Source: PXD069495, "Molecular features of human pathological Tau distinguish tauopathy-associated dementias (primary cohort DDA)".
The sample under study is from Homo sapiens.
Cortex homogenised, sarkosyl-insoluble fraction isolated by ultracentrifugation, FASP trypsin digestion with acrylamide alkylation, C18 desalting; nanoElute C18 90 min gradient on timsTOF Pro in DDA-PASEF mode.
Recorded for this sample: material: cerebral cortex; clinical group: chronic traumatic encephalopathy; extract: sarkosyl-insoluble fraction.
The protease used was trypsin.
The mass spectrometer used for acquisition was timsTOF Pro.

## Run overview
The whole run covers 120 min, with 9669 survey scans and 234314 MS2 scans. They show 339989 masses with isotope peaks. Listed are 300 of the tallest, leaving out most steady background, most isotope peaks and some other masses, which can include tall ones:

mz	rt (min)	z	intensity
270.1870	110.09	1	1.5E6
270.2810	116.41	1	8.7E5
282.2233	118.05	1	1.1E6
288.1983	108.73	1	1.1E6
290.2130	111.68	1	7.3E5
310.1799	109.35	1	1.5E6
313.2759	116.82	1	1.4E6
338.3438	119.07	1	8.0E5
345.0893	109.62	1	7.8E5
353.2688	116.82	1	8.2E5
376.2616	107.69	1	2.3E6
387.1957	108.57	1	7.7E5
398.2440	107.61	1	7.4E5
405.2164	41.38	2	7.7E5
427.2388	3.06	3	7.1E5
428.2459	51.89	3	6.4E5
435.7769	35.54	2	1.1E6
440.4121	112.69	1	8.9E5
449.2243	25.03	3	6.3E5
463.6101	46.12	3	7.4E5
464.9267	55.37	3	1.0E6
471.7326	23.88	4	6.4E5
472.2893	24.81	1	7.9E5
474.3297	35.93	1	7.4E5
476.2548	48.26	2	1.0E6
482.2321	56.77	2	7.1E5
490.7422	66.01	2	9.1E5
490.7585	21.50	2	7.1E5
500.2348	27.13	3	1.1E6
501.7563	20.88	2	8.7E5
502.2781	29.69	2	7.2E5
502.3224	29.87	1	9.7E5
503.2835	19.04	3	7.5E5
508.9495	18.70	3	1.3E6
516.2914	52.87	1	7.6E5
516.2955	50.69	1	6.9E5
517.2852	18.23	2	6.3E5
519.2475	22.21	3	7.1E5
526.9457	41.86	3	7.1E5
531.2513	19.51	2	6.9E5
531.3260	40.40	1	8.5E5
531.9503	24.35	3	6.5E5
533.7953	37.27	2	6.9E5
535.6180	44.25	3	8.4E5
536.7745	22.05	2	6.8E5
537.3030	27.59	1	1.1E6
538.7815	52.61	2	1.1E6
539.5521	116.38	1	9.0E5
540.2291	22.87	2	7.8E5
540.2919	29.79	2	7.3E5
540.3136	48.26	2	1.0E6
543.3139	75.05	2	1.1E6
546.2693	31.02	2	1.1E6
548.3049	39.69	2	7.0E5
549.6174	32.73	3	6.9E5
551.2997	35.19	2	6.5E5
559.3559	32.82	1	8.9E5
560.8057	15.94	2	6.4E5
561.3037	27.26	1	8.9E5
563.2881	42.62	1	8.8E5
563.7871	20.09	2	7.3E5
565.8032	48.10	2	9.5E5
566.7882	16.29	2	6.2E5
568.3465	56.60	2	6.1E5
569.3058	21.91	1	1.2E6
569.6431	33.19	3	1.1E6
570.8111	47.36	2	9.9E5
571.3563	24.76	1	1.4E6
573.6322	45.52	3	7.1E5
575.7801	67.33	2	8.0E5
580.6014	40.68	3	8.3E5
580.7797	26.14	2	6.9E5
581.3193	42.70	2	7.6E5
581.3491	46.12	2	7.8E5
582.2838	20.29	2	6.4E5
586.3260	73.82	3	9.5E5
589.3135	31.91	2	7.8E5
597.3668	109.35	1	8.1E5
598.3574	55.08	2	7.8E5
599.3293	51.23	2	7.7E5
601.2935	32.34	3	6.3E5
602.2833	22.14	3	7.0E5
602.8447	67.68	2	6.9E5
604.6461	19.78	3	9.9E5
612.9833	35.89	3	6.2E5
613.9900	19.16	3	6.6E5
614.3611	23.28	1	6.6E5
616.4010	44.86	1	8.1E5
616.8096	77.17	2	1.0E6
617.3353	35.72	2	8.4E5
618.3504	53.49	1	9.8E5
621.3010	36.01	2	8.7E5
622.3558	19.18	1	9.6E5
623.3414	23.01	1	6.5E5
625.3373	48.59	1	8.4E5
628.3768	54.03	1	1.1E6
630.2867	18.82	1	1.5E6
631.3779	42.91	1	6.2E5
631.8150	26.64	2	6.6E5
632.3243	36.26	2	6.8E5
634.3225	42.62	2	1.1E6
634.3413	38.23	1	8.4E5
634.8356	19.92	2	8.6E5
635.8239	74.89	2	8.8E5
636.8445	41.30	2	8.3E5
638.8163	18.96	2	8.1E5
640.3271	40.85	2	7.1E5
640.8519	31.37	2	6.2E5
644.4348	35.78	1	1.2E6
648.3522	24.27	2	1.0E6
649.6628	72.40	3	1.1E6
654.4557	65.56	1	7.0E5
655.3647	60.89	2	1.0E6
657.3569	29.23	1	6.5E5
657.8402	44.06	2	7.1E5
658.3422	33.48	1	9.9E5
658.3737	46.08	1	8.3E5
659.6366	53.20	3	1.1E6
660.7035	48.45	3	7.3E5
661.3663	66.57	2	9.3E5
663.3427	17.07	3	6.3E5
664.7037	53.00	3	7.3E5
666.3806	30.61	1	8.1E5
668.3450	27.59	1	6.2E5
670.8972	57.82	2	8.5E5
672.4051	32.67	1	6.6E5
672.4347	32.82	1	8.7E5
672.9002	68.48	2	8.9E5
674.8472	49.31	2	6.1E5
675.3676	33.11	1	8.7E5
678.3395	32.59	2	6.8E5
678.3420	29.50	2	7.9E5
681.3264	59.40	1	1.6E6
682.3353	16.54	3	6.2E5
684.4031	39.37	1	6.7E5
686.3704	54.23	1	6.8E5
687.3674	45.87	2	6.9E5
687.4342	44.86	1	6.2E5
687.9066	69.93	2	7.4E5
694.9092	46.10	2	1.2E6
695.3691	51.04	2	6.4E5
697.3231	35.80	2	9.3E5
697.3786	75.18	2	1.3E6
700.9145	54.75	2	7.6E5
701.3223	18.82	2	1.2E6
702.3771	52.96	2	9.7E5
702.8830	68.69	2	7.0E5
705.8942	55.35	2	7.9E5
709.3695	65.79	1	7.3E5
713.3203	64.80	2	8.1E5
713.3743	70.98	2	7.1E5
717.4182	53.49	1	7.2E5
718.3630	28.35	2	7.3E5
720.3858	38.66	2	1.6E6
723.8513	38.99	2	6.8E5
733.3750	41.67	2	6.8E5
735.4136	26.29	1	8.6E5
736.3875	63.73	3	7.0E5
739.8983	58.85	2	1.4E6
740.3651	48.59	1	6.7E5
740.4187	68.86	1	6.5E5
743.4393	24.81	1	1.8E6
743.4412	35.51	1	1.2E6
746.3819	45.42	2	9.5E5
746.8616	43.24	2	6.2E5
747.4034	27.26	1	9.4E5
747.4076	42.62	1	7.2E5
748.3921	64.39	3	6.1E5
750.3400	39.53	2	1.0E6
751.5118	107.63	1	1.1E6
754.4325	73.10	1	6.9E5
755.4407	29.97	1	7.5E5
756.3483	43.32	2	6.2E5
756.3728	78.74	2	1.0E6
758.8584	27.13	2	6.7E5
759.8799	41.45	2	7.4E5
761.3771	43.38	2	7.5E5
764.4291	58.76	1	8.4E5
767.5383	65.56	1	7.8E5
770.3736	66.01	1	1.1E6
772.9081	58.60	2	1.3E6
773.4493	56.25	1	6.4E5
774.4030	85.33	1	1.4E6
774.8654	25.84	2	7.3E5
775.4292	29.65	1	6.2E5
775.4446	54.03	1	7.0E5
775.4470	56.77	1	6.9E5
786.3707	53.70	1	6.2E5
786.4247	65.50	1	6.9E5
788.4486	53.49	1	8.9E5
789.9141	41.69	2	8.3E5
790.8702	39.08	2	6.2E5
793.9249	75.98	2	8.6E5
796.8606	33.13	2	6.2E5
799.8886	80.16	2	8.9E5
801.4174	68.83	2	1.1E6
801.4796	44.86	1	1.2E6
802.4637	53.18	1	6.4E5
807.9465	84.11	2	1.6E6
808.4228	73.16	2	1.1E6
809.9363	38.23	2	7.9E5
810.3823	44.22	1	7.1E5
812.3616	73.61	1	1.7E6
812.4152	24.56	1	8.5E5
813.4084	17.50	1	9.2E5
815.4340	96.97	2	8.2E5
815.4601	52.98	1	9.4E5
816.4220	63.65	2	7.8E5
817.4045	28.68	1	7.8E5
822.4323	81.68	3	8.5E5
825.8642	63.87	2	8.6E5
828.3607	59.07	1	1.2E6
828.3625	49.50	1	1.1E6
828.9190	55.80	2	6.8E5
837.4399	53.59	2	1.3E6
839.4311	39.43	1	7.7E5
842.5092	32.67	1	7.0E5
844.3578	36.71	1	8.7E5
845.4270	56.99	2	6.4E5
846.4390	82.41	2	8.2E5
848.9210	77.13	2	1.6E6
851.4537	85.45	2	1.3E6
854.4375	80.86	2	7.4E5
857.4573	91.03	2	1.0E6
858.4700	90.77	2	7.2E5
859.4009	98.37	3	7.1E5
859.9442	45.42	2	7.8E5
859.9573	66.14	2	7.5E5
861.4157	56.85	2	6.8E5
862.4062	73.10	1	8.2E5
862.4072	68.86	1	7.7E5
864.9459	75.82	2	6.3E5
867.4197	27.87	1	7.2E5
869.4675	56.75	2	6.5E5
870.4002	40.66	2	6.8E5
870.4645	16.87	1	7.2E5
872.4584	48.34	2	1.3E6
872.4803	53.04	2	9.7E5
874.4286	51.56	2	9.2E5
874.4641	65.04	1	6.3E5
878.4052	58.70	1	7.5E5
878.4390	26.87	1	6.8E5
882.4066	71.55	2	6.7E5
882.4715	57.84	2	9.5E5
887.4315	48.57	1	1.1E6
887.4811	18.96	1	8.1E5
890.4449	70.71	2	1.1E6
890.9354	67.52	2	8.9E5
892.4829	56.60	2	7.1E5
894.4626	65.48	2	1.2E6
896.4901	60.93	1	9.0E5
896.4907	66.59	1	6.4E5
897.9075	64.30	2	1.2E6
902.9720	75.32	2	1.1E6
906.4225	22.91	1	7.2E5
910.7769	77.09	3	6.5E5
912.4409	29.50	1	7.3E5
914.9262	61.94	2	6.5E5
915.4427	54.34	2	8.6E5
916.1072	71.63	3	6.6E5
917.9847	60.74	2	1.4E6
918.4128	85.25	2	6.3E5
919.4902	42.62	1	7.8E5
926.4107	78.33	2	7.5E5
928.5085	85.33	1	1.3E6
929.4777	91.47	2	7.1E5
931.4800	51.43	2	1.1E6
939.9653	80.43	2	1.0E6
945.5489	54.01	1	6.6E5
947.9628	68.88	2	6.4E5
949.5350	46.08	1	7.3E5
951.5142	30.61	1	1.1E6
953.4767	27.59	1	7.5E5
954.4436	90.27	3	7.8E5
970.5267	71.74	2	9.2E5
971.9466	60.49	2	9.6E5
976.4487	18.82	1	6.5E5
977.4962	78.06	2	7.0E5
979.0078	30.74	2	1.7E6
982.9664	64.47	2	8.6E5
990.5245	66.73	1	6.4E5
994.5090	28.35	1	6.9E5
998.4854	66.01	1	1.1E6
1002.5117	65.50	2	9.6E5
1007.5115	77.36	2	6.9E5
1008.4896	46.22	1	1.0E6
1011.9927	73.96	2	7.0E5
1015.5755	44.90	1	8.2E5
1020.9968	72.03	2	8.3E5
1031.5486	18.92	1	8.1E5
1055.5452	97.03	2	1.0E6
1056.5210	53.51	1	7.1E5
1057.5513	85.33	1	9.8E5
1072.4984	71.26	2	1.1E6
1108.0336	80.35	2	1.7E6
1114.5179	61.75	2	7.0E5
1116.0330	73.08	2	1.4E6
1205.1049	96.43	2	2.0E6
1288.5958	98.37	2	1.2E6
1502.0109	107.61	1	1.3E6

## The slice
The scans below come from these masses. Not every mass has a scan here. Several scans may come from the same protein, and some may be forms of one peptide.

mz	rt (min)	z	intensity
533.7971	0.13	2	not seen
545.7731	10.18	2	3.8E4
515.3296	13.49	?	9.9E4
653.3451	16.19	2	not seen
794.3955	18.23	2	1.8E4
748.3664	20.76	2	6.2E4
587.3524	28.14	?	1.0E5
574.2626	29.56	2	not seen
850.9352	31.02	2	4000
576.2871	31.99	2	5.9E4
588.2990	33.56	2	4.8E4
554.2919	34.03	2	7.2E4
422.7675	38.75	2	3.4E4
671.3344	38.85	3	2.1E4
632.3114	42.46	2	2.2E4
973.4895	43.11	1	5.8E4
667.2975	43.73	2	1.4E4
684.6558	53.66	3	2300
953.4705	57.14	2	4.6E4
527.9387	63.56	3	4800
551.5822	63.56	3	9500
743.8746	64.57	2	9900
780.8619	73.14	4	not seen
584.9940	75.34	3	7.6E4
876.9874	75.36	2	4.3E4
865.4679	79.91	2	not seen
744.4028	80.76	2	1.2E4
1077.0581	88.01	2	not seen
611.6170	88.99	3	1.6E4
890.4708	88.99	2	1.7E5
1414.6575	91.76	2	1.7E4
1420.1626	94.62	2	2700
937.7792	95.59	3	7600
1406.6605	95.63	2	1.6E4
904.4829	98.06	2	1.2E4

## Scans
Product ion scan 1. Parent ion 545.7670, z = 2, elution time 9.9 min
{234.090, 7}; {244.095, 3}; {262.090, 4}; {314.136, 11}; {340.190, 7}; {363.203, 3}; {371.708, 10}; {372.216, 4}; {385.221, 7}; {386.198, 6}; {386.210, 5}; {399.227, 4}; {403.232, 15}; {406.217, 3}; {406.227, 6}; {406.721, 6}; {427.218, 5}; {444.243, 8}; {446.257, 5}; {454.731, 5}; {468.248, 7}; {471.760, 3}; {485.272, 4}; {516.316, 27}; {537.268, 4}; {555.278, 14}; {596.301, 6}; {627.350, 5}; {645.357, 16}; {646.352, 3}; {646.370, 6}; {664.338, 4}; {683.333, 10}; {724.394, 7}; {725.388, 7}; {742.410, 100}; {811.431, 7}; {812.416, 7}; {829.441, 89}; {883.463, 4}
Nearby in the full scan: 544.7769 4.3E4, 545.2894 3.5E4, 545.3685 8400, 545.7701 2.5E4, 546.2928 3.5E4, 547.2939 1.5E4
Possible sequences:
  SC(pam)SPELQQK (confident, 99%)
Protein: Carbonyl reductase [NADPH] 1 (CBR1, P16152)
Annotation:
- y3, 403.232
- y4, 516.316
- y5, 645.357
- y6, 742.410
- y6(2+), 371.708
- y7, 829.441
- b2, 262.090
- y3-H2O, 385.221
- y3-NH3, 386.198
- y5-H2O, 627.350
- y6-H2O, 724.394
- y6-NH3, 725.388
- y7-H2O, 811.431
- y7-NH3, 812.416
- y7-H2O(2+), 406.217
- a2, 234.090
- int. SPE, 314.136
- int. PEL, 340.190
- int. SPEL, 427.218
- int. PELQ, 468.248
- int. PELQQ, 596.301

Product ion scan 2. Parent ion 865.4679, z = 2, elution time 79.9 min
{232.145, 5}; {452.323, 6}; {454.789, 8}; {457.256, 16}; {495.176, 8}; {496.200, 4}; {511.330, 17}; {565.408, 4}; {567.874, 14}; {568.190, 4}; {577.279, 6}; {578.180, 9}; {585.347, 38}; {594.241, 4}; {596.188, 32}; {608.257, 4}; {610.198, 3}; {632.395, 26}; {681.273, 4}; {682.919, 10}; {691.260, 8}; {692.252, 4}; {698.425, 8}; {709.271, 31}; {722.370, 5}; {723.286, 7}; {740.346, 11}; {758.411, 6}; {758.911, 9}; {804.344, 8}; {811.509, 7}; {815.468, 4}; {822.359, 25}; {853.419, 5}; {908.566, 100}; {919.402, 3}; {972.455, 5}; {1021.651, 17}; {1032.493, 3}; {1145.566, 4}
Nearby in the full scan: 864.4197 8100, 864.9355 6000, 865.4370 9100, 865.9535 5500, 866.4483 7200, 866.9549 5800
Possible sequences:
  DVC(triox)TELLPLIKPQGR (probable, 90%)
Protein: Carbonyl reductase [NADPH] 1 (CBR1, P16152)
Annotation:
- y2, 232.145
- y4, 457.256
- y5, 585.347
- y6, 698.425
- y7, 811.509
- y8, 908.566
- y8(2+), 454.789
- y9, 1021.651
- y9(2+), 511.330
- y10(2+), 567.874
- y11(2+), 632.395
- y12(2+), 682.919
- y13(2+), 758.411
- b5, 596.188
- b6, 709.271
- b7, 822.359
- b8, 919.402
- b9, 1032.493
- b10, 1145.566
- b5-H2O, 578.180
- b6-H2O, 691.260
- b7-H2O, 804.344
- a5, 568.190
- a6, 681.273
- int. PLIK, 452.323
- int. C(triox)TEL, 495.176
- y13(2+)+i, 758.911

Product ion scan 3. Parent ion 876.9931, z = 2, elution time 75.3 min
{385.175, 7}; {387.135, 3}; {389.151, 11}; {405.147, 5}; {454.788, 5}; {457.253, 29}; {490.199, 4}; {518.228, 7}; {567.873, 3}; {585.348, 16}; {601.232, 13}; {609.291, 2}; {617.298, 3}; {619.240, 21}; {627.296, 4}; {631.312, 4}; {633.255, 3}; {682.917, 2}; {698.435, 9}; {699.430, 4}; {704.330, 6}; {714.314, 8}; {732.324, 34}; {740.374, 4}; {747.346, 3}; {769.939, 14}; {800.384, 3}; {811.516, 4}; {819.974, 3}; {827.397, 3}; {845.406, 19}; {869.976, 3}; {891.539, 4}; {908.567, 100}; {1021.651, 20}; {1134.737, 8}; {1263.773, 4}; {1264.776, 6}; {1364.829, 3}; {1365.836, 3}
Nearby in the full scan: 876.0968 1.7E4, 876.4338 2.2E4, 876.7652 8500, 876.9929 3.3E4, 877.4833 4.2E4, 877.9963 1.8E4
Against scan 2, the neutral mass is about 23.05 Da heavier. The peaks in common include that scan's y5, y6, y7, y8, y8(2+), y9, y10(2+) and y12(2+). Shifted by that mass, divided by the ion's charge: scan 2's b5 to 619.240, b6 to 732.324, b7 to 845.406, y13(2+) to 769.939.
Possible sequences:
  DVC(pam)TELLPLIKPQGR (confident, 99%)
Protein: Carbonyl reductase [NADPH] 1 (CBR1, P16152)
Annotation:
- y4, 457.253
- y5, 585.348
- y6, 698.435
- y7, 811.516
- y8, 908.567
- y8(2+), 454.788
- y9, 1021.651
- y10, 1134.737
- y10(2+), 567.873
- y11, 1263.773
- y12, 1364.829
- y12(2+), 682.917
- y13(2+), 769.939
- b3, 389.151
- b4, 490.199
- b5, 619.240
- b6, 732.324
- b7, 845.406
- y8-NH3, 891.539
- b5-H2O, 601.232
- b6-H2O, 714.314
- b7-H2O, 827.397
- a6, 704.330
- int. C(pam)TE-H2O, 387.135
- int. C(pam)TE, 405.147
- int. C(pam)TEL, 518.228
- y12+i, 1365.836

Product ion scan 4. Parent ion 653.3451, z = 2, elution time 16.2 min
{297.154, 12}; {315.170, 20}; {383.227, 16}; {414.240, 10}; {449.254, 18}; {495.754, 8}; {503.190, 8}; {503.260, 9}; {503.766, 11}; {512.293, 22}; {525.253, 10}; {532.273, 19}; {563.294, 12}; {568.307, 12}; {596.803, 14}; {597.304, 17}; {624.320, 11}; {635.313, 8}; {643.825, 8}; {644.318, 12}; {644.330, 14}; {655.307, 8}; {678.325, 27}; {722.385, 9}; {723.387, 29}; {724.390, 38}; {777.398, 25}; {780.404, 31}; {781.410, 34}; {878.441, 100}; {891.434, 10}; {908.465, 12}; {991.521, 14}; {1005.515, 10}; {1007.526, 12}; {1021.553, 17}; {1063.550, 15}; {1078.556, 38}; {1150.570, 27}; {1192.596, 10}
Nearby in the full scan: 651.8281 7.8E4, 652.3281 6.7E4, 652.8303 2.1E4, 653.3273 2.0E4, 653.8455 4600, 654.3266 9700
Possible sequences:
  INSITVDNC(pam)KK (confident, 99%)
Protein: Adenylyl cyclase-associated protein 1 (CAP1, Q01518)
Annotation:
- y3, 449.254
- y4, 563.294
- y5, 678.325
- y6, 777.398
- y7, 878.441
- y8, 991.521
- y9, 1078.556
- y10, 1192.596
- y10(2+), 596.803
- b3, 315.170
- b3-H2O, 297.154
- p-H2O(2+), 644.330
- int. VDNC(pam), 503.190
- y10(2+)+i, 597.304

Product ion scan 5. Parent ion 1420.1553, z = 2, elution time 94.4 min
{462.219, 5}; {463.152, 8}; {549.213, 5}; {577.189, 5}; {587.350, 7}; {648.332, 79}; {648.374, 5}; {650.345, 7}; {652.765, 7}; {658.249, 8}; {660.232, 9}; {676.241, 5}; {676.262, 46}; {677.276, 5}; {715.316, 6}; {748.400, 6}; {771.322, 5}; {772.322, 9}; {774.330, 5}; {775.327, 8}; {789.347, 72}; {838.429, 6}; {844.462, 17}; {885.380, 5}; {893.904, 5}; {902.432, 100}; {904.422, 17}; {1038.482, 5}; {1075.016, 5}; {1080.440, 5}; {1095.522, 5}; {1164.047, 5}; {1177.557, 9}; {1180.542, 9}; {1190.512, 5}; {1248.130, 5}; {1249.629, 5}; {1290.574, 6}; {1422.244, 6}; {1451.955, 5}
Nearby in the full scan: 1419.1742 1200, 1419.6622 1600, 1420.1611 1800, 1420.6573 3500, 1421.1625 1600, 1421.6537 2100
Possible sequences:
  (fo)-SSEMNVLIPTEGGDFNEFPVPEQFK (unlikely, 35%)
  none of these (likely, 65%)
Protein: Adenylyl cyclase-associated protein 1 (CAP1, Q01518), if the peptide is right
Annotation:
- y5, 648.332
- y7, 844.462
- b4, 463.152
- b5, 577.189
- b6, 676.262
- b7, 789.347
- b8, 902.432
- b6-H2O, 658.249
- b7-NH3, 772.322

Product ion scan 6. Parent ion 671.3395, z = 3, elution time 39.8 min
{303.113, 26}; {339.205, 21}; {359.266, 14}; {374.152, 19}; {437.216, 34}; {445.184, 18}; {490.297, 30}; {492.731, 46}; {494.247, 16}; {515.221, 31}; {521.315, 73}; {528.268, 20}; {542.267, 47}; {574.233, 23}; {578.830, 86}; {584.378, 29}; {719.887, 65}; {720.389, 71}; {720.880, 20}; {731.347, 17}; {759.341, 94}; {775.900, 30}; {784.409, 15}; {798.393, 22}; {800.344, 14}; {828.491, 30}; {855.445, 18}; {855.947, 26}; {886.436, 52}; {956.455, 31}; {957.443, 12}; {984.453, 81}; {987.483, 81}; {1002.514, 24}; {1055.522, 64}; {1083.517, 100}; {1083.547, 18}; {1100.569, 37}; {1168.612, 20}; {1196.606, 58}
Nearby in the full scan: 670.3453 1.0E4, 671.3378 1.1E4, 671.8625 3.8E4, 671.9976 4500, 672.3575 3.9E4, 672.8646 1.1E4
Possible sequences:
  C(pam)QAAEPQIITGSHDTTIR (probable, 90%)
Protein: Pleiotropic regulator 1 (PLRG1, O43660)
Annotation:
- y4, 490.297
- y8, 886.436
- y9, 987.483
- y9(2+), 494.247
- y10, 1100.569
- y13(2+), 719.887
- y14(2+), 784.409
- y16(2+), 855.445
- b2, 303.113
- b3, 374.152
- b4, 445.184
- b5, 574.233
- y10-NH3, 1083.547
- y10-NH3(2+), 542.267
- y14-NH3(2+), 775.900
- int. PQI, 339.205
- y13(2+)+i, 720.389
- y16(2+)+i, 855.947
Probably mixed in: ADDGRPFPQVIK, charge 2, m/z 671.87; its peaks: y3 359.266, b5 515.221, y5 584.378, b7 759.341, b9 984.453, b10 1083.517, b11 1196.606

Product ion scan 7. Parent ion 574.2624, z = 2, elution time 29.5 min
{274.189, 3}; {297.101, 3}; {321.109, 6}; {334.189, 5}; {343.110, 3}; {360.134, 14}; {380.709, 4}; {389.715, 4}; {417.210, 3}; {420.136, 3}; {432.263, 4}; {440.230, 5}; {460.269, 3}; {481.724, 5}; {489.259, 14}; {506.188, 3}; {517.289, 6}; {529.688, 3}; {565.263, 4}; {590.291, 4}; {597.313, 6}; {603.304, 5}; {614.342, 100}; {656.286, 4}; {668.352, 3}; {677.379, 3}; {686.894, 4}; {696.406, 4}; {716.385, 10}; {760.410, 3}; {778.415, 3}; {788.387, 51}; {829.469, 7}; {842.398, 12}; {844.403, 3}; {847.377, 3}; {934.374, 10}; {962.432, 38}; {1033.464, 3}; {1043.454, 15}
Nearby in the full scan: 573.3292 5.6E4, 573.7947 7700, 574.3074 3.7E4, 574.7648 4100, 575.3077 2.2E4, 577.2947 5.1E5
Possible sequences:
  NAC(pam)C(pam)PGWVR (confident, 99%)
Protein: Carbonyl reductase [NADPH] 1 (CBR1, P16152)
Annotation:
- y2, 274.189
- y3, 460.269
- y4, 517.289
- y5, 614.342
- y6, 788.387
- y7, 962.432
- y7(2+), 481.724
- y8, 1033.464
- b3, 360.134
- y5-NH3, 597.313
- b3-NH3, 343.110
- p-H2O(2+), 565.263
- int. AC(pam)C(pam), 420.136
- int. PGWV, 440.230

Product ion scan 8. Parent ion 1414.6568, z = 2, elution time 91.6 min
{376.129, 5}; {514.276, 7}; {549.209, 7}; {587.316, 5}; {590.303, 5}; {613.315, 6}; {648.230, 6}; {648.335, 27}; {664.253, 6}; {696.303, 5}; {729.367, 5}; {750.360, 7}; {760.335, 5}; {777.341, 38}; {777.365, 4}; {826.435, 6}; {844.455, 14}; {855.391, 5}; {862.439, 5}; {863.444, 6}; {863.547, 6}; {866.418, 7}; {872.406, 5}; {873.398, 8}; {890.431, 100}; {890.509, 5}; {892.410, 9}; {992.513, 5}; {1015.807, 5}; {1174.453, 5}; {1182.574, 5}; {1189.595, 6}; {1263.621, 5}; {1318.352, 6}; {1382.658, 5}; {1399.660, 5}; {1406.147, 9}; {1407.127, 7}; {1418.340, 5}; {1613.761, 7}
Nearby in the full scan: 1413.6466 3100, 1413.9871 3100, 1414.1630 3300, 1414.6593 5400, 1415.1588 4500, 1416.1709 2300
Possible sequences:
  SSEM(ox)NVLIPTEGGDFN(deam)EFPVPEQFK (possible, 60%)
  none of these (possible, 40%)
Protein: Adenylyl cyclase-associated protein 1 (CAP1, Q01518), if the peptide is right
Annotation:
- y5, 648.335
- y7, 844.455
- y11, 1382.658
- y21(2+), 1189.595
- b6, 664.253
- b7, 777.341
- b8, 890.431
- y7-H2O, 826.435
- b8-H2O, 872.406
- b8-NH3, 873.398
- p-NH3(2+), 1406.147

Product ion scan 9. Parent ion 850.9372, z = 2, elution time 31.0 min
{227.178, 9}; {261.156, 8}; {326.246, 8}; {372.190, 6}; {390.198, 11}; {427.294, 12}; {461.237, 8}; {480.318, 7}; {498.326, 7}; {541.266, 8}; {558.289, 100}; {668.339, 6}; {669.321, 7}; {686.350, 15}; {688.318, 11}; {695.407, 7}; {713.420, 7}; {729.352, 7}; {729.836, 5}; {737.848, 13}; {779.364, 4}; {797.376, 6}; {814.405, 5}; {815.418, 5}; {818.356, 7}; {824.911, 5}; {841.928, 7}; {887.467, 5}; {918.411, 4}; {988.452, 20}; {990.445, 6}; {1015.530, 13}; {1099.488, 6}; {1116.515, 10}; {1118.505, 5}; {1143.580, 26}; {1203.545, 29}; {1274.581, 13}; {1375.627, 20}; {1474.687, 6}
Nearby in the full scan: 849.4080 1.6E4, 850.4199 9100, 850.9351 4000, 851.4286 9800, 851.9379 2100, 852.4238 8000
Possible sequences:
  LLVTASQC(pam)QQPAENK (confident, 99%)
Protein: Adenylyl cyclase-associated protein 1 (CAP1, Q01518)
Annotation:
- y2, 261.156
- y3, 390.198
- y4, 461.237
- y5, 558.289
- y6, 686.350
- y7, 814.405
- y8, 988.452
- y9, 1116.515
- y10, 1203.545
- y11, 1274.581
- y12, 1375.627
- y12(2+), 688.318
- y13, 1474.687
- y13(2+), 737.848
- b2, 227.178
- b3, 326.246
- b4, 427.294
- b5, 498.326
- b7, 713.420
- b8, 887.467
- b9, 1015.530
- b10, 1143.580
- y3-H2O, 372.190
- y5-NH3, 541.266
- y6-H2O, 668.339
- y6-NH3, 669.321
- y7-NH3, 797.376
- y9-NH3, 1099.488
- b5-H2O, 480.318
- b7-H2O, 695.407
- p-H2O(2+), 841.928

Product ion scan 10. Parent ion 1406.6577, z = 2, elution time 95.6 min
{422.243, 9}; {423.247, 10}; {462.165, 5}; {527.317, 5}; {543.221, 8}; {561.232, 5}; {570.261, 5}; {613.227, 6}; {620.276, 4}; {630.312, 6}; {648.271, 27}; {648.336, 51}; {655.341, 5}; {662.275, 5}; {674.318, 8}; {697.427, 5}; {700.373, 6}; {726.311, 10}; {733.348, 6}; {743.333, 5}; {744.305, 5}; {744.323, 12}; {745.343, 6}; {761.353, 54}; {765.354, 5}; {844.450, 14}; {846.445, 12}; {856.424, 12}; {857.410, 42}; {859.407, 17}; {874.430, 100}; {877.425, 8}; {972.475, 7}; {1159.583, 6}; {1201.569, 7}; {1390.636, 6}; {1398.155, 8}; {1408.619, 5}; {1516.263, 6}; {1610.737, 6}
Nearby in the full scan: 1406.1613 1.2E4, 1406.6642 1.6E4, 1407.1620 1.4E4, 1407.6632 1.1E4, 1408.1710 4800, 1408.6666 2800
Possible sequences:
  SSEMNVLIPTEGGDFNEFPVPEQFK as its M+1 isotope (likely, 65%)
  SSEMNVLIPTEGGDFN(deam)EFPVPEQFK (unlikely, 20%)
  none of these (unlikely, 15%)
Protein: Adenylyl cyclase-associated protein 1 (CAP1, Q01518)
Annotation (top candidate):
- y3, 422.243
- y5, 648.336
- y7, 844.450
- y14, 1610.737
- b6, 648.271
- b7, 761.353
- b8, 874.430
- b11, 1201.569
- b7-H2O, 743.333
- b7-NH3, 744.323
- b8-H2O, 856.424
- b8-NH3, 857.410
- int. SEMN, 462.165

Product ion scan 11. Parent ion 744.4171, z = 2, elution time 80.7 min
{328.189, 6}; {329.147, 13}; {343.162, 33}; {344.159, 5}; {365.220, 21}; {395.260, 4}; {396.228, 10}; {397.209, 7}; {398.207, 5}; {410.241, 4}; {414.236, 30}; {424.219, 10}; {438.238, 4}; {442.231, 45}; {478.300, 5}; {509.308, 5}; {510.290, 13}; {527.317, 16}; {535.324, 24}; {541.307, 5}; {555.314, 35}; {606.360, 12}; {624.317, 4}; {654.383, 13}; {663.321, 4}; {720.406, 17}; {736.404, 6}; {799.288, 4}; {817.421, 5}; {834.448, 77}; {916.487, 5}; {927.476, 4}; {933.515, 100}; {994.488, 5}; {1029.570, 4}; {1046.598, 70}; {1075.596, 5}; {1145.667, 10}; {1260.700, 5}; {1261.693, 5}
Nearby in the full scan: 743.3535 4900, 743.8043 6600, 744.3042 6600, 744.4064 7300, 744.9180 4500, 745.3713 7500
Possible sequences:
  GGLDVLVNNAGIAFK (confident, 99%)
Protein: Carbonyl reductase [NADPH] 1 (CBR1, P16152)
Annotation:
- y3, 365.220
- y4, 478.300
- y5, 535.324
- y6, 606.360
- y7, 720.406
- y8, 834.448
- y9, 933.515
- y10, 1046.598
- y11, 1145.667
- y12, 1260.700
- b4, 343.162
- b5, 442.231
- b6, 555.314
- b7, 654.383
- y8-NH3, 817.421
- y9-NH3, 916.487
- y10-NH3, 1029.570
- b5-H2O, 424.219
- a5, 414.236
- a6, 527.317
- int. LDV, 328.189
- y12+i, 1261.693

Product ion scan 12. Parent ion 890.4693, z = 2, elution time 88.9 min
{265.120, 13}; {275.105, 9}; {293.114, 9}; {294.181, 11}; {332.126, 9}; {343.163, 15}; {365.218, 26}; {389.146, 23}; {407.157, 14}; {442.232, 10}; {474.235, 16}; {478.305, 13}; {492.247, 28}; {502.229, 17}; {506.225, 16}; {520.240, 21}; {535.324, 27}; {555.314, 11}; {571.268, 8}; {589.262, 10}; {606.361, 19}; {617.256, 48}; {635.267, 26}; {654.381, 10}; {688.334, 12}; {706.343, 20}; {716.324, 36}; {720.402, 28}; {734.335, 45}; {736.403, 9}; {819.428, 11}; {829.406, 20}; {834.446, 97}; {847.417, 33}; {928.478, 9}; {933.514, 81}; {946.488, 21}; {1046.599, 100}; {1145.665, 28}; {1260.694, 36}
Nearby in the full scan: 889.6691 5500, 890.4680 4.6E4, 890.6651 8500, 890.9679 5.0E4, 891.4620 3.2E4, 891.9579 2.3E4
Relative to scan 11, this peptide measures about 292.10 Da heavier. The peaks in common include scan 11's y5, y6, y7, y8, y9, y10, y11 and y12. Shifted by that mass: that scan's b4 to 635.267 (b6 here), b5 to 734.335 (b7 here), b6 to 847.417 (b8 here), b7 to 946.488 (b9 here).
Possible sequences:
  EYGGLDVLVNNAGIAFK (confident, 99%)
Protein: Carbonyl reductase [NADPH] 1 (CBR1, P16152)
Annotation:
- y2, 294.181
- y3, 365.218
- y4, 478.305
- y5, 535.324
- y6, 606.361
- y7, 720.402
- y8, 834.446
- y9, 933.514
- y10, 1046.599
- y11, 1145.665
- y12, 1260.694
- b2, 293.114
- b4, 407.157
- b5, 520.240
- b6, 635.267
- b7, 734.335
- b8, 847.417
- b9, 946.488
- b2-H2O, 275.105
- b3-H2O, 332.126
- b4-H2O, 389.146
- b5-H2O, 502.229
- b6-H2O, 617.256
- b7-H2O, 716.324
- b8-H2O, 829.406
- b9-H2O, 928.478
- a2, 265.120
- a5, 492.247
- a7, 706.343
- a8, 819.428
- int. GGLD, 343.163

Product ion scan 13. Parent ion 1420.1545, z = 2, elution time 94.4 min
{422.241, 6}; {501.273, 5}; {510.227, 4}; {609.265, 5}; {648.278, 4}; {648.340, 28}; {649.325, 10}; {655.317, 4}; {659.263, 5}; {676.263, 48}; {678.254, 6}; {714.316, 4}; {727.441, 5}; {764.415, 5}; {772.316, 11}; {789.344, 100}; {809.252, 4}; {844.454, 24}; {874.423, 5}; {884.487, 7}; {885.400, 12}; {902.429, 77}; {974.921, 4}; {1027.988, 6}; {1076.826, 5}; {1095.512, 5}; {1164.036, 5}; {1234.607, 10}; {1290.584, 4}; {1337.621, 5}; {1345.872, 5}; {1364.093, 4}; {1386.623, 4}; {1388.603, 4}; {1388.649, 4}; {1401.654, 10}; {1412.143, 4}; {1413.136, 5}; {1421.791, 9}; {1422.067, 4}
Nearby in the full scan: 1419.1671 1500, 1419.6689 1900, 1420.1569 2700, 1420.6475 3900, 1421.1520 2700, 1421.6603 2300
Possible sequences:
  (fo)-SSEMNVLIPTEGGDFNEFPVPEQFK (unlikely, 30%)
  none of these (likely, 70%)
Protein: Adenylyl cyclase-associated protein 1 (CAP1, Q01518), if the peptide is right
Annotation:
- y3, 422.241
- y5, 648.340
- y7, 844.454
- y10, 1234.607
- b6, 676.263
- b7, 789.344
- b8, 902.429
- b7-NH3, 772.316
- b8-NH3, 885.400

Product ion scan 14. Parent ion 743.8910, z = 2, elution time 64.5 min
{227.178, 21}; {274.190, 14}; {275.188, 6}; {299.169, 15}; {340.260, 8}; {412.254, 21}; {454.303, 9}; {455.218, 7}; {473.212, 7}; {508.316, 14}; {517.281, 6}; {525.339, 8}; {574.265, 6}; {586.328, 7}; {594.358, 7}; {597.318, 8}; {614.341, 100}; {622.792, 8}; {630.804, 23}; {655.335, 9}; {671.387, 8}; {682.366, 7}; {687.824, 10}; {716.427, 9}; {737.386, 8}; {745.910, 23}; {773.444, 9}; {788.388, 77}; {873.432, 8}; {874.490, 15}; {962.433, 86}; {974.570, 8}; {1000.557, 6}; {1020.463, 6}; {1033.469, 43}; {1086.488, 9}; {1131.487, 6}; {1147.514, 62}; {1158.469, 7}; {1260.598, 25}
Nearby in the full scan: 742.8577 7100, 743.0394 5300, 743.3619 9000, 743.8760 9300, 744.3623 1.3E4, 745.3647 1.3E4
Relative to scan 7, this peptide measures about 339.26 Da heavier. The peaks in common include that scan's y2, y5, y6, y7 and y8.
Possible sequences:
  ILLNAC(pam)C(pam)PGWVR (confident, 99%)
Protein: Carbonyl reductase [NADPH] 1 (CBR1, P16152)
Annotation:
- y2, 274.190
- y5, 614.341
- y6, 788.388
- y7, 962.433
- y8, 1033.469
- y9, 1147.514
- y9(2+), 574.265
- y10, 1260.598
- y10(2+), 630.804
- b2, 227.178
- b3, 340.260
- b4, 454.303
- b5, 525.339
- b7, 873.432
- y5-NH3, 597.318
- y7-NH3(2+), 473.212
- b5-NH3, 508.316
- b6-NH3, 682.366
- int. LNA, 299.169
- int. LLNA, 412.254

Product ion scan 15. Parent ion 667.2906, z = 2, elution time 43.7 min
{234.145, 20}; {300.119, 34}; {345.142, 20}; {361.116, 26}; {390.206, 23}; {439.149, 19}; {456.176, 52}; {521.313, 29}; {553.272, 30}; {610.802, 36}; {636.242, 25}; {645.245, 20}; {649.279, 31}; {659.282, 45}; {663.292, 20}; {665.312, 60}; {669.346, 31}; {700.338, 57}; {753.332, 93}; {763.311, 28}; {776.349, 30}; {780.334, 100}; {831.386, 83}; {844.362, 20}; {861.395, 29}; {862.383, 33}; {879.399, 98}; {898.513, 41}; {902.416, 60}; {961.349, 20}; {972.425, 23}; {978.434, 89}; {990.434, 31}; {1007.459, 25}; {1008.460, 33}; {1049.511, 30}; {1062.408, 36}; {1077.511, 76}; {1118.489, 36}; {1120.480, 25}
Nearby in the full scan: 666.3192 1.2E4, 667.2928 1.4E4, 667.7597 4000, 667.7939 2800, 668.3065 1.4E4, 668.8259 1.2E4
Possible sequences:
  MNDAAMFYTNR (confident, 99%)
Protein: Adenylyl cyclase-associated protein 1 (CAP1, Q01518)
Annotation:
- y3, 390.206
- y4, 553.272
- y5, 700.338
- y6, 831.386
- y7, 902.416
- b3, 361.116

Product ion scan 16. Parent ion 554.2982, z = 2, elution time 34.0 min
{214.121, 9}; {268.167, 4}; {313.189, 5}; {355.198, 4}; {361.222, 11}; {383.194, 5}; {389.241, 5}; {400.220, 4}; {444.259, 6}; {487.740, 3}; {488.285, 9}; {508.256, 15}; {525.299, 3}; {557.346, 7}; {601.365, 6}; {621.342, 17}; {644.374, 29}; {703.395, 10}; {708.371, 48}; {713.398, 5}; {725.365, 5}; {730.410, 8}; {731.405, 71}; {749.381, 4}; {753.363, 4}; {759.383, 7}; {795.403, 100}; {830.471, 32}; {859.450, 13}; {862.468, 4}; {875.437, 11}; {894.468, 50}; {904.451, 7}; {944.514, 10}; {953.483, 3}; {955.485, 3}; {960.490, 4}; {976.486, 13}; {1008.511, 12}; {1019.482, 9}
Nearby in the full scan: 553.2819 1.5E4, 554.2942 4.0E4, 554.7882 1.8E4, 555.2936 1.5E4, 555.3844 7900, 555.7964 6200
Possible sequences:
  VNVSSIM(ox)SVR (confident, 99%)
Protein: Carbonyl reductase [NADPH] 1 (CBR1, P16152)
Annotation:
- y3, 361.222
- y4, 508.256
- y5, 621.342
- y6, 708.371
- y7, 795.403
- y8, 894.468
- y9, 1008.511
- b2, 214.121
- b3, 313.189
- b4, 400.220
- y4-CH4SO, 444.259
- y5-CH4SO, 557.346
- y6-CH4SO, 644.374
- y7-CH4SO, 731.405
- y8-CH4SO, 830.471
- y9-CH4SO, 944.514
- b4-NH3, 383.194

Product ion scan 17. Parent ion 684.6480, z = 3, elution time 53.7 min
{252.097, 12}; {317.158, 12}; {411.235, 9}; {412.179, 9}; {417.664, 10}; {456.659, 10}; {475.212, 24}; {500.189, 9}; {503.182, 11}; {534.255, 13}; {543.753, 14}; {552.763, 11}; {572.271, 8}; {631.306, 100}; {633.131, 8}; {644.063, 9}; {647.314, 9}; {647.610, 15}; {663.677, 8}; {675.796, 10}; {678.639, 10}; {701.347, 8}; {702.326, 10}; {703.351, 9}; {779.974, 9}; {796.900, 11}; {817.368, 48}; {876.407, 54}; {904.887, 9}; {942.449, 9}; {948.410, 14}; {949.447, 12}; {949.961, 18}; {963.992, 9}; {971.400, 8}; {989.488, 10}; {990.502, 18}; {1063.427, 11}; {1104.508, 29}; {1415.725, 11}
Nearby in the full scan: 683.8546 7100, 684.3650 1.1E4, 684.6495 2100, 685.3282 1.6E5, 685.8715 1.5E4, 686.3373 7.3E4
Possible sequences:
  KVQEEFDIDMDAPETER (probable, 90%)
Protein: Calmodulin regulator protein PCP4 (PCP4, P48539)
Annotation:
- y4, 534.255
- y5, 631.306
- y7, 817.368
- y8, 948.410
- y9, 1063.427
- b7, 876.407
- b8, 989.488
- b9, 1104.508
- b9(2+), 552.763
- b11(2+), 675.796
- b9-H2O(2+), 543.753
- p-H2O(3+), 678.639

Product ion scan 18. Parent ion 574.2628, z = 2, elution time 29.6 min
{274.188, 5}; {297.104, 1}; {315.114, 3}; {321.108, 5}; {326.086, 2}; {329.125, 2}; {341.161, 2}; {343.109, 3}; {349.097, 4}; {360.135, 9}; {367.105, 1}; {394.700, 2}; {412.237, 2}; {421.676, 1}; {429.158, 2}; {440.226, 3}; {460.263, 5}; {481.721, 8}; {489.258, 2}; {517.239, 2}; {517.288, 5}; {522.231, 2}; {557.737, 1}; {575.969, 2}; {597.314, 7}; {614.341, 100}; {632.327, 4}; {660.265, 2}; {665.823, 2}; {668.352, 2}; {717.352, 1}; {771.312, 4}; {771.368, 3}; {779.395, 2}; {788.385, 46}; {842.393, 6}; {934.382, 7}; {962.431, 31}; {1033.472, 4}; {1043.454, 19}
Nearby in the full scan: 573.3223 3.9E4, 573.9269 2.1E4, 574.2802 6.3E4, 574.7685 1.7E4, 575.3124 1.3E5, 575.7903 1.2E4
Same precursor as scan 7 and at about the same time. Shared peaks include scan 7's y2, y3, y4, y5, y6, y7, y7(2+) and y8.
Possible sequences:
  NAC(pam)C(pam)PGWVR (confident, 99%)
Protein: Carbonyl reductase [NADPH] 1 (CBR1, P16152)
Annotation:
- y2, 274.188
- y3, 460.263
- y4, 517.288
- y5, 614.341
- y6, 788.385
- y6(2+), 394.700
- y7, 962.431
- y7(2+), 481.721
- y8, 1033.472
- y8(2+), 517.239
- b3, 360.135
- y5-NH3, 597.314
- y6-NH3, 771.368
- b3-NH3, 343.109
- int. C(pam)C(pam)-CO, 321.108
- int. C(pam)PG, 329.125
- int. PGW, 341.161
- int. C(pam)C(pam), 349.097
- int. PGWV, 440.226

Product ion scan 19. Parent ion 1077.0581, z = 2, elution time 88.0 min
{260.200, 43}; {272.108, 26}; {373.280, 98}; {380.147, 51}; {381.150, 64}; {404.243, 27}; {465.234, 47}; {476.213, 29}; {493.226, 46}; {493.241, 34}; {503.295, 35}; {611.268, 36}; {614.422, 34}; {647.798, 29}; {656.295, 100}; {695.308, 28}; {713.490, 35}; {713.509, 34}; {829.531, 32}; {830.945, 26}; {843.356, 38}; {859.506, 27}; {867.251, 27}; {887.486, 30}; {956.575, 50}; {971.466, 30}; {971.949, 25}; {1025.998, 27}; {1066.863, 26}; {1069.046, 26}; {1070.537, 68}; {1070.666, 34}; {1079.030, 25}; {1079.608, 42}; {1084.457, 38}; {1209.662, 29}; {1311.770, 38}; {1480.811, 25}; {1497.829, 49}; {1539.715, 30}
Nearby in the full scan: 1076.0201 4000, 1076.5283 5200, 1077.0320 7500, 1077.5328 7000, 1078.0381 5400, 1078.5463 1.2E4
Possible sequences:
  SEYIYGENQLQDVQILLK (confident, 99%)
Protein: UBX domain-containing protein 2B (UBXN2B, Q14CS0)
Annotation:
- y2, 260.200
- y3, 373.280
- y5, 614.422
- y6, 713.490
- y8, 956.575
- y11, 1311.770
- y13, 1497.829
- y14(2+), 830.945
- y15(2+), 887.486
- b3, 380.147
- b4, 493.226
- b5, 656.295
- b9, 1084.457
- b13, 1539.715
- y13-NH3, 1480.811
- b6-H2O, 695.308
- a4, 465.234

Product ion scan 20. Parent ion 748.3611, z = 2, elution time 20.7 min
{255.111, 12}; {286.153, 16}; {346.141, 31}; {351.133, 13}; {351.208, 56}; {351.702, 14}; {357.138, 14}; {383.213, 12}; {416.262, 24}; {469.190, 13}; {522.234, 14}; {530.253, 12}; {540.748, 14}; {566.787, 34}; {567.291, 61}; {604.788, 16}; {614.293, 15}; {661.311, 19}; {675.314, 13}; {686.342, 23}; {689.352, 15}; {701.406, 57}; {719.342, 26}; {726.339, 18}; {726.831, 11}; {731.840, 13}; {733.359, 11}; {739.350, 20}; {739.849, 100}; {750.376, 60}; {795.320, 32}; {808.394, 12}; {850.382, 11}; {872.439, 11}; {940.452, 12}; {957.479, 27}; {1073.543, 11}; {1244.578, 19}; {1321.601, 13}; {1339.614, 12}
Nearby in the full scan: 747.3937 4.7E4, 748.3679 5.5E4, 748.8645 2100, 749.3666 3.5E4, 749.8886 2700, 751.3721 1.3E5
Possible sequences: unassigned

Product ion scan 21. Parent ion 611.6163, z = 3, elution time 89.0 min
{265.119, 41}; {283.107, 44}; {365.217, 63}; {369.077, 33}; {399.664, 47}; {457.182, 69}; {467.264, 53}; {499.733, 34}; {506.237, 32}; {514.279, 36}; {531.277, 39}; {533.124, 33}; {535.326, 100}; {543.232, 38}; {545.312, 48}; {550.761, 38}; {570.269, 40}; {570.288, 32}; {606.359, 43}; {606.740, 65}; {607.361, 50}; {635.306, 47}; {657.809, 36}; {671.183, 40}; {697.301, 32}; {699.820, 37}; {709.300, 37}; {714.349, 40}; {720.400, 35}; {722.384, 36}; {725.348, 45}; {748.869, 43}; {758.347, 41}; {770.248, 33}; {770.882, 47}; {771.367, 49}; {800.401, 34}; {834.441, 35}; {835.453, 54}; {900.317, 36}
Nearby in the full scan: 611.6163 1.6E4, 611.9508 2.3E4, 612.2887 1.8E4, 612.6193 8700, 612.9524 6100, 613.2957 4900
Possible sequences:
  EYGGLDVLVNNAGIAFK plus an iron(III) ion in place of three protons (+52.911 Da), site not determined (possible, 40%)
  none of these (possible, 60%)
Protein: Carbonyl reductase [NADPH] 1 (CBR1, P16152), if the peptide is right
Annotation:
- y3, 365.217
- y5, 535.326
- y6, 606.359
- y7, 720.400
- y8, 834.441
- y9(2+), 467.264
- y15(2+), 770.882
- b8, 900.317
- a2, 265.119

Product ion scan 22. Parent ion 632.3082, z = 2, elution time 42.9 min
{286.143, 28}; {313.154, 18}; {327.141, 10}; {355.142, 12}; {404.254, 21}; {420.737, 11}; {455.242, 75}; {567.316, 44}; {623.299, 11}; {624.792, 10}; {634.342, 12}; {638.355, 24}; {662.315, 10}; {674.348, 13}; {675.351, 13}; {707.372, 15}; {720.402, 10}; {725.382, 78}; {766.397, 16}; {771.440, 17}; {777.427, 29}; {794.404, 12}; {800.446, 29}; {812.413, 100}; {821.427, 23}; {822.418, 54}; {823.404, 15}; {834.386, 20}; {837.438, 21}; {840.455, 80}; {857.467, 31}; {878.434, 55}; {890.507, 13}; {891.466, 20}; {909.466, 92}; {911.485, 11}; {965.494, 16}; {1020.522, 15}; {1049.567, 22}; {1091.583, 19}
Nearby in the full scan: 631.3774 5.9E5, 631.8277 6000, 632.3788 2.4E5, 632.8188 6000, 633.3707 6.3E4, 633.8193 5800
Possible sequences:
  (pyro)-EGWPSSAYGVTK (likely, 75%)
  none of these (unlikely, 25%)
Protein: Carbonyl reductase [NADPH] 1 (CBR1, P16152), if the peptide is right
Annotation:
- y4, 404.254
- y5, 567.316
- y6, 638.355
- y7, 725.382
- y8, 812.413
- y9, 909.466
- y9(2+), 455.242
- b3, 355.142
- y7-H2O, 707.372
- y8-H2O, 794.404
- y9-H2O, 891.466
- a3, 327.141
- p-H2O(2+), 623.299

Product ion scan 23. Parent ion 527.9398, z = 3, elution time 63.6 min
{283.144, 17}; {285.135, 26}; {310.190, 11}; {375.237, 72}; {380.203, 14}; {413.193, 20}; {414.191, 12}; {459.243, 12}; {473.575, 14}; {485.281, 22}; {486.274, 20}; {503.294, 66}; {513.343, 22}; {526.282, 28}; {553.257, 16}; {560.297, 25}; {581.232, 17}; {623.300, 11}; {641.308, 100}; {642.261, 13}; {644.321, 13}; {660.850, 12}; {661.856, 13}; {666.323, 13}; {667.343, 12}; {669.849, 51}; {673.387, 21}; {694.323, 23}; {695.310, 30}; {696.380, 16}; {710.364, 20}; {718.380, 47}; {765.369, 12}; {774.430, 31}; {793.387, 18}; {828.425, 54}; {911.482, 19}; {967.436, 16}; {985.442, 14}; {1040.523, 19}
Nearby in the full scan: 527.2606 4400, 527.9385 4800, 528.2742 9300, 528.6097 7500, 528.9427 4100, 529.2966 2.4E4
Possible sequences:
  FHQLDIDD(-h2o)LQSIR (possible, 45%)
  FHQLDID(-h2o)DLQSIR (possible, 45%)
Protein: Carbonyl reductase [NADPH] 1 (CBR1, P16152) (or a close relative)
Annotation (top candidate):
- y3, 375.237
- y4, 503.294
- y7, 828.425
- b2, 285.135
- b3, 413.193
- b4, 526.282
- b5, 641.308
- y4-H2O, 485.281
- y4-NH3, 486.274
- y6-NH3, 696.380
- b5-H2O, 623.300

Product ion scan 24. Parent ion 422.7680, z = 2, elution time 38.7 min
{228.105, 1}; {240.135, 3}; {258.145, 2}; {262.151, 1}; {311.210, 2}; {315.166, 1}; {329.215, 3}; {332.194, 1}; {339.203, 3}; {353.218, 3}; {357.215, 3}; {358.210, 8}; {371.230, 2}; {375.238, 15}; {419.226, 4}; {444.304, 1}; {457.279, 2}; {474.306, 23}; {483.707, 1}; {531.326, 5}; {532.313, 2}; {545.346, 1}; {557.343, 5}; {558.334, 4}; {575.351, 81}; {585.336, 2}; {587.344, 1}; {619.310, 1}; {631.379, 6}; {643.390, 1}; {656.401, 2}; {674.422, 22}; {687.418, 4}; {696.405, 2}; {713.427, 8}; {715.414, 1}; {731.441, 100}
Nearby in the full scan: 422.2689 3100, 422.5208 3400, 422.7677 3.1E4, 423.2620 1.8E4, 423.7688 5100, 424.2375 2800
Possible sequences:
  IGVTVLSR (likely, 80%)
  LGVTVLSR (unlikely, 20%)
Protein: Carbonyl reductase [NADPH] 1 (CBR1, P16152) (or a close relative)
Annotation (top candidate):
- y2, 262.151
- y3, 375.238
- y4, 474.306
- y5, 575.351
- y6, 674.422
- y7, 731.441
- b4, 371.230
- y3-NH3, 358.210
- y4-NH3, 457.279
- y5-H2O, 557.343
- y5-NH3, 558.334
- y6-H2O, 656.401
- y7-H2O, 713.427
- y7-H2O(2+), 357.215
- b4-H2O, 353.218
- int. GVT-H2O, 240.135
- int. GVT, 258.145

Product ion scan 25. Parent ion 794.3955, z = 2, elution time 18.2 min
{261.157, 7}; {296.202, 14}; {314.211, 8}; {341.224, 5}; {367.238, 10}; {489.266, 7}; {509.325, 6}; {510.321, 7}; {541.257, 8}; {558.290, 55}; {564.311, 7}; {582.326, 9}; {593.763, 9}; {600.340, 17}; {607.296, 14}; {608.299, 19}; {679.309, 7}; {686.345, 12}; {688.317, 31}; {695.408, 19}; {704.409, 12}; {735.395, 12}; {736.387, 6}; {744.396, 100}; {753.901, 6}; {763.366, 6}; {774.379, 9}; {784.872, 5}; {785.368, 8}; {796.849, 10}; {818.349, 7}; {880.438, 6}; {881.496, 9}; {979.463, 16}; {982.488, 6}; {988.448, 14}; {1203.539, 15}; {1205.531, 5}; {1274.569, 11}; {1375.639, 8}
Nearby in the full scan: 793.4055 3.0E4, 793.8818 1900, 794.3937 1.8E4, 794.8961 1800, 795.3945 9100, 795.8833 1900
Compared with scan 9, this peptide measures about 113.08 Da lighter. Recurring here: that scan's y2, y5, y6, y8, y10, y11, y12 and y12(2+). Shifted by that mass: that scan's b4 to 314.211 (b3 here), b7 to 600.340 (b6 here), b8 to 774.379 (b7 here).
Possible sequences:
  LVTASQC(pam)QQPAENK (confident, 99%)
Protein: Adenylyl cyclase-associated protein 1 (CAP1, Q01518)
Annotation:
- y2, 261.157
- y5, 558.290
- y6, 686.345
- y8, 988.448
- y10, 1203.539
- y11, 1274.569
- y12, 1375.639
- y12(2+), 688.317
- b3, 314.211
- b6, 600.340
- b7, 774.379
- y5-NH3, 541.257
- y10-NH3(2+), 593.763
- y12-H2O(2+), 679.309
- b3-H2O, 296.202
- b4-H2O, 367.238
- b6-H2O, 582.326

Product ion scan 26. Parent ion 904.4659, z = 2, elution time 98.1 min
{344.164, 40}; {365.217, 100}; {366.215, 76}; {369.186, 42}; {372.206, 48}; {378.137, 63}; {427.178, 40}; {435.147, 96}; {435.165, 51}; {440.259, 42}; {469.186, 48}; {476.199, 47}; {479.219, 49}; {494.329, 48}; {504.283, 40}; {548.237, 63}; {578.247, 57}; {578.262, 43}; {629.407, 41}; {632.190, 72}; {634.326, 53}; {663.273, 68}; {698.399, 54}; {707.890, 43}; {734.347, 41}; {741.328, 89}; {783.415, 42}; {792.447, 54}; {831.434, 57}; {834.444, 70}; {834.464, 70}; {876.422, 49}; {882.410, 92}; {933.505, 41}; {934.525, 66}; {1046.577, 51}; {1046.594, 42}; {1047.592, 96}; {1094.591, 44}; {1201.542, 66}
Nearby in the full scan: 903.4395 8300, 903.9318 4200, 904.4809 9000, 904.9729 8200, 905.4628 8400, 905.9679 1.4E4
Possible sequences:
  (fo)-EYGGLDVLVNNAGIAFK (possible, 40%)
  none of these (possible, 60%)
Protein: Carbonyl reductase [NADPH] 1 (CBR1, P16152), if the peptide is right
Annotation:
- y3, 365.217
- y8, 834.444
- y9, 933.505
- y10, 1046.594
- b4, 435.147
- b5, 548.237
- b6, 663.273

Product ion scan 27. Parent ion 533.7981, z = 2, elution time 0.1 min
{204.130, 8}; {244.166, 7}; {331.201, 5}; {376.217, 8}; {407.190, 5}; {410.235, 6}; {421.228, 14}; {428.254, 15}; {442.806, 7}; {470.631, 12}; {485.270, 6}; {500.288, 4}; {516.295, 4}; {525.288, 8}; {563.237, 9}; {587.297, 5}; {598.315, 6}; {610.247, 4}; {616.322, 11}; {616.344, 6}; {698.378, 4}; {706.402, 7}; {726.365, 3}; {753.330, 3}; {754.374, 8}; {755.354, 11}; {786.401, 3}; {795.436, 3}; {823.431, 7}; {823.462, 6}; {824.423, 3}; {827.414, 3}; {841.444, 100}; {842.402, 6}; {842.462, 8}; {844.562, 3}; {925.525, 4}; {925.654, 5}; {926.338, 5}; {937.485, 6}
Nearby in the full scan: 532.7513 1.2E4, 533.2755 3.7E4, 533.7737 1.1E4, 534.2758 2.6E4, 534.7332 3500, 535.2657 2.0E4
Possible sequences:
  PKPQTSPSPK (confident, 99%)
Protein: Adenylyl cyclase-associated protein 1 (CAP1, Q01518)
Annotation:
- y2, 244.166
- y3, 331.201
- y4, 428.254
- y6, 616.322
- y8, 841.444
- y8(2+), 421.228
- y9(2+), 485.270
- b8, 823.431
- y4-H2O, 410.235
- y6-H2O, 598.315
- y7-H2O, 726.365
- y8-NH3, 824.423
- a8, 795.436
- p-NH3(2+), 525.288

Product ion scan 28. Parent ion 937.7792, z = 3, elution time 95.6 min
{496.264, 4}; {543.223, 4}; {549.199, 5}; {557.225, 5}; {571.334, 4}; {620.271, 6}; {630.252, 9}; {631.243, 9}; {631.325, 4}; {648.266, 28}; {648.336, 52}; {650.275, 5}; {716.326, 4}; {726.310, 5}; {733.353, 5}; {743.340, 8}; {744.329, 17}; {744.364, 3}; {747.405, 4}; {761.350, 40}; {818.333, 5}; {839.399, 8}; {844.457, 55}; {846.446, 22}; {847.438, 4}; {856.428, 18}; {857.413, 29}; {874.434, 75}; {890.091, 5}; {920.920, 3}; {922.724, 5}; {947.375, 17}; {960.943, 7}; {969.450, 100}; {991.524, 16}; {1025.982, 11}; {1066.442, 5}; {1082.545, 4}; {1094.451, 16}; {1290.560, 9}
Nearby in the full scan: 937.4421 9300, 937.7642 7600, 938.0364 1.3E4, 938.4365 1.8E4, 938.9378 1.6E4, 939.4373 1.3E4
Possible sequences:
  SSEMNVLIPTEGGDFNEFPVPEQFK (probable, 90%)
Protein: Adenylyl cyclase-associated protein 1 (CAP1, Q01518)
Annotation:
- y5, 648.336
- y6, 747.405
- y7, 844.457
- y8, 991.524
- y8(2+), 496.264
- y16(2+), 920.920
- y17(2+), 969.450
- y18(2+), 1025.982
- b5, 549.199
- b6, 648.266
- b7, 761.350
- b8, 874.434
- y17-NH3(2+), 960.943
- b6-H2O, 630.252
- b6-NH3, 631.243
- b7-H2O, 743.340
- b7-NH3, 744.329
- b8-H2O, 856.428
- b8-NH3, 857.413
- a6, 620.271
- a7, 733.353

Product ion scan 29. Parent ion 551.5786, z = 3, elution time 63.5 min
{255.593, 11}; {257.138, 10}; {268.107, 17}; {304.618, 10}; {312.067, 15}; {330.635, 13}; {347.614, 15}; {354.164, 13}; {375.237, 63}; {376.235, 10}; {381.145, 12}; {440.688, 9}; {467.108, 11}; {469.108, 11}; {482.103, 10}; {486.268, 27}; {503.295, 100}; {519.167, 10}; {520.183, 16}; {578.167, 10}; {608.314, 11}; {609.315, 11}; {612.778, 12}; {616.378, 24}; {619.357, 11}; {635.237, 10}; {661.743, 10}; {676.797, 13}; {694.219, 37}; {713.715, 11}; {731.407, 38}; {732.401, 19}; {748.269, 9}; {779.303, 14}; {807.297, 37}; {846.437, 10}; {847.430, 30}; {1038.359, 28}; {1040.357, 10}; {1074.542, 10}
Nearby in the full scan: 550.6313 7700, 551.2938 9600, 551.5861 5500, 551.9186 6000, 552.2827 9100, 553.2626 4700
Possible sequences:
  FHQLDIDDLQSIR and an iron(III) ion in place of three protons (+52.911 Da), position not fixed by the fragments (probable, 90%)
Protein: Carbonyl reductase [NADPH] 1 (CBR1, P16152) (or a close relative)
Annotation:
- y3, 375.237
- y4, 503.295
- y5, 616.378
- y6, 731.407
- y7, 846.437
- b5, 694.219
- b5(2+), 347.614
- b6, 807.297
- y4-NH3, 486.268
- a2, 257.138
- a6, 779.303

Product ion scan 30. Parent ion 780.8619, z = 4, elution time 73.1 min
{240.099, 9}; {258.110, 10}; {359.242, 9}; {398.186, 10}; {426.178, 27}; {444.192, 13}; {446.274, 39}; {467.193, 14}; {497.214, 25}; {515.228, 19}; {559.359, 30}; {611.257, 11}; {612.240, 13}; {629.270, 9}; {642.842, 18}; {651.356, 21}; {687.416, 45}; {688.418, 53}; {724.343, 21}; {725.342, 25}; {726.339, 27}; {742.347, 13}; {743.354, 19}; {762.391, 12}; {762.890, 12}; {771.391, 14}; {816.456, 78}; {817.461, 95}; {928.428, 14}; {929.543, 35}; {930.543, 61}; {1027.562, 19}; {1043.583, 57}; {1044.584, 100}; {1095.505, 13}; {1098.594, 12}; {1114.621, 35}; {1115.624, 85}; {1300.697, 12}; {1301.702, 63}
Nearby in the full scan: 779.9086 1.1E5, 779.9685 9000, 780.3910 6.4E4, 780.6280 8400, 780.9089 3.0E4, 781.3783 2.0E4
Possible sequences: no peptide assigned
Several fragments fit a peptide of similar m/z: EQWANLEQLSAIR, charge 2, m/z 779.40; its peaks: b2 258.110, y3 359.242, y4 446.274, b4 515.228, y5 559.359, b5 629.270, y6 687.416, b6 742.347, y7 816.456, y8 929.543, y9 1043.583, y10 1114.621, y11 1300.697

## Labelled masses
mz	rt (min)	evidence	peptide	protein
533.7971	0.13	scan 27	PKPQTSPSPK	CAP1
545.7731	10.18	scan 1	SC(pam)SPELQQK	CBR1
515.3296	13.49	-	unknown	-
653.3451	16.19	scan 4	INSITVDNC(pam)KK	CAP1
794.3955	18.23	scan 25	LVTASQC(pam)QQPAENK	CAP1
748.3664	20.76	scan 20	unknown	-
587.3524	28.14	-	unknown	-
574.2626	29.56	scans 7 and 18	NAC(pam)C(pam)PGWVR	CBR1
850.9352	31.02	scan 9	LLVTASQC(pam)QQPAENK	CAP1
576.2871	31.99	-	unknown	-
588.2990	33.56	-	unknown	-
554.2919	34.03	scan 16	VNVSSIM(ox)SVR	CBR1
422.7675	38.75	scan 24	IGVTVLSR (I or L uncertain)	CBR1 (or a close relative)
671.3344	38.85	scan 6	C(pam)QAAEPQIITGSHDTTIR	PLRG1
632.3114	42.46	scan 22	(pyro)-EGWPSSAYGVTK (uncertain)	CBR1, if the peptide is right
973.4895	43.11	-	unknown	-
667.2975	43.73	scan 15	MNDAAMFYTNR	CAP1
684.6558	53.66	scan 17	KVQEEFDIDMDAPETER	PCP4
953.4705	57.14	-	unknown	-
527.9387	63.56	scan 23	FHQLDIDD(-h2o)LQSIR (site uncertain)	CBR1 (or a close relative)
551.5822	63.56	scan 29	FHQLDIDDLQSIR plus an iron(III) ion in place of three protons (+52.911 Da), site not determined	CBR1 (or a close relative)
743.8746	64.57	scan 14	ILLNAC(pam)C(pam)PGWVR	CBR1
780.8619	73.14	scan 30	unknown	-
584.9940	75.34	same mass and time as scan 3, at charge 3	DVC(pam)TELLPLIKPQGR	CBR1
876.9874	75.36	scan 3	DVC(pam)TELLPLIKPQGR	CBR1
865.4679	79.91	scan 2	DVC(triox)TELLPLIKPQGR	CBR1
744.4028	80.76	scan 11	GGLDVLVNNAGIAFK	CBR1
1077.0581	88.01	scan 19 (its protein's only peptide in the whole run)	SEYIYGENQLQDVQILLK	UBXN2B (rests on one peptide)
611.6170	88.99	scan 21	EYGGLDVLVNNAGIAFK with an iron(III) ion in place of three protons (+52.911 Da) (unlocalised) (only a guess)	CBR1, if the peptide is right
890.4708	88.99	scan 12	EYGGLDVLVNNAGIAFK	CBR1
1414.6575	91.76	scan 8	SSEM(ox)NVLIPTEGGDFN(deam)EFPVPEQFK (uncertain)	CAP1, if the peptide is right
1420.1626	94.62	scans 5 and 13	(fo)-SSEMNVLIPTEGGDFNEFPVPEQFK (only a guess)	CAP1, if the peptide is right
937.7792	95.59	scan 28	SSEMNVLIPTEGGDFNEFPVPEQFK	CAP1
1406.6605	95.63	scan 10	SSEMNVLIPTEGGDFNEFPVPEQFK as its M+1 isotope (uncertain)	CAP1
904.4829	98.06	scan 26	(fo)-EYGGLDVLVNNAGIAFK (only a guess)	CBR1, if the peptide is right

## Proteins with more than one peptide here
- Scans 1, 2, 3, 7, 11, 12, 14, 16, 18, 23, 24 and 29: 9 peptides of Carbonyl reductase [NADPH] 1 (CBR1, P16152). These scans cover residues 59-71, 80-96, 120-134, 136-145, 149-157, 199-206 and 221-232 of its 277 residues. 2 of the peptides could also come from a close relative. Scans 21, 22 and 26 may belong here too.
- Scans 4, 9, 10, 15, 25, 27 and 28: 6 peptides of Adenylyl cyclase-associated protein 1 (CAP1, Q01518). These scans cover residues 86-100, 157-167, 303-312, 367-377 and 434-458 of its 475 residues. Scans 5, 8 and 13 may belong here too.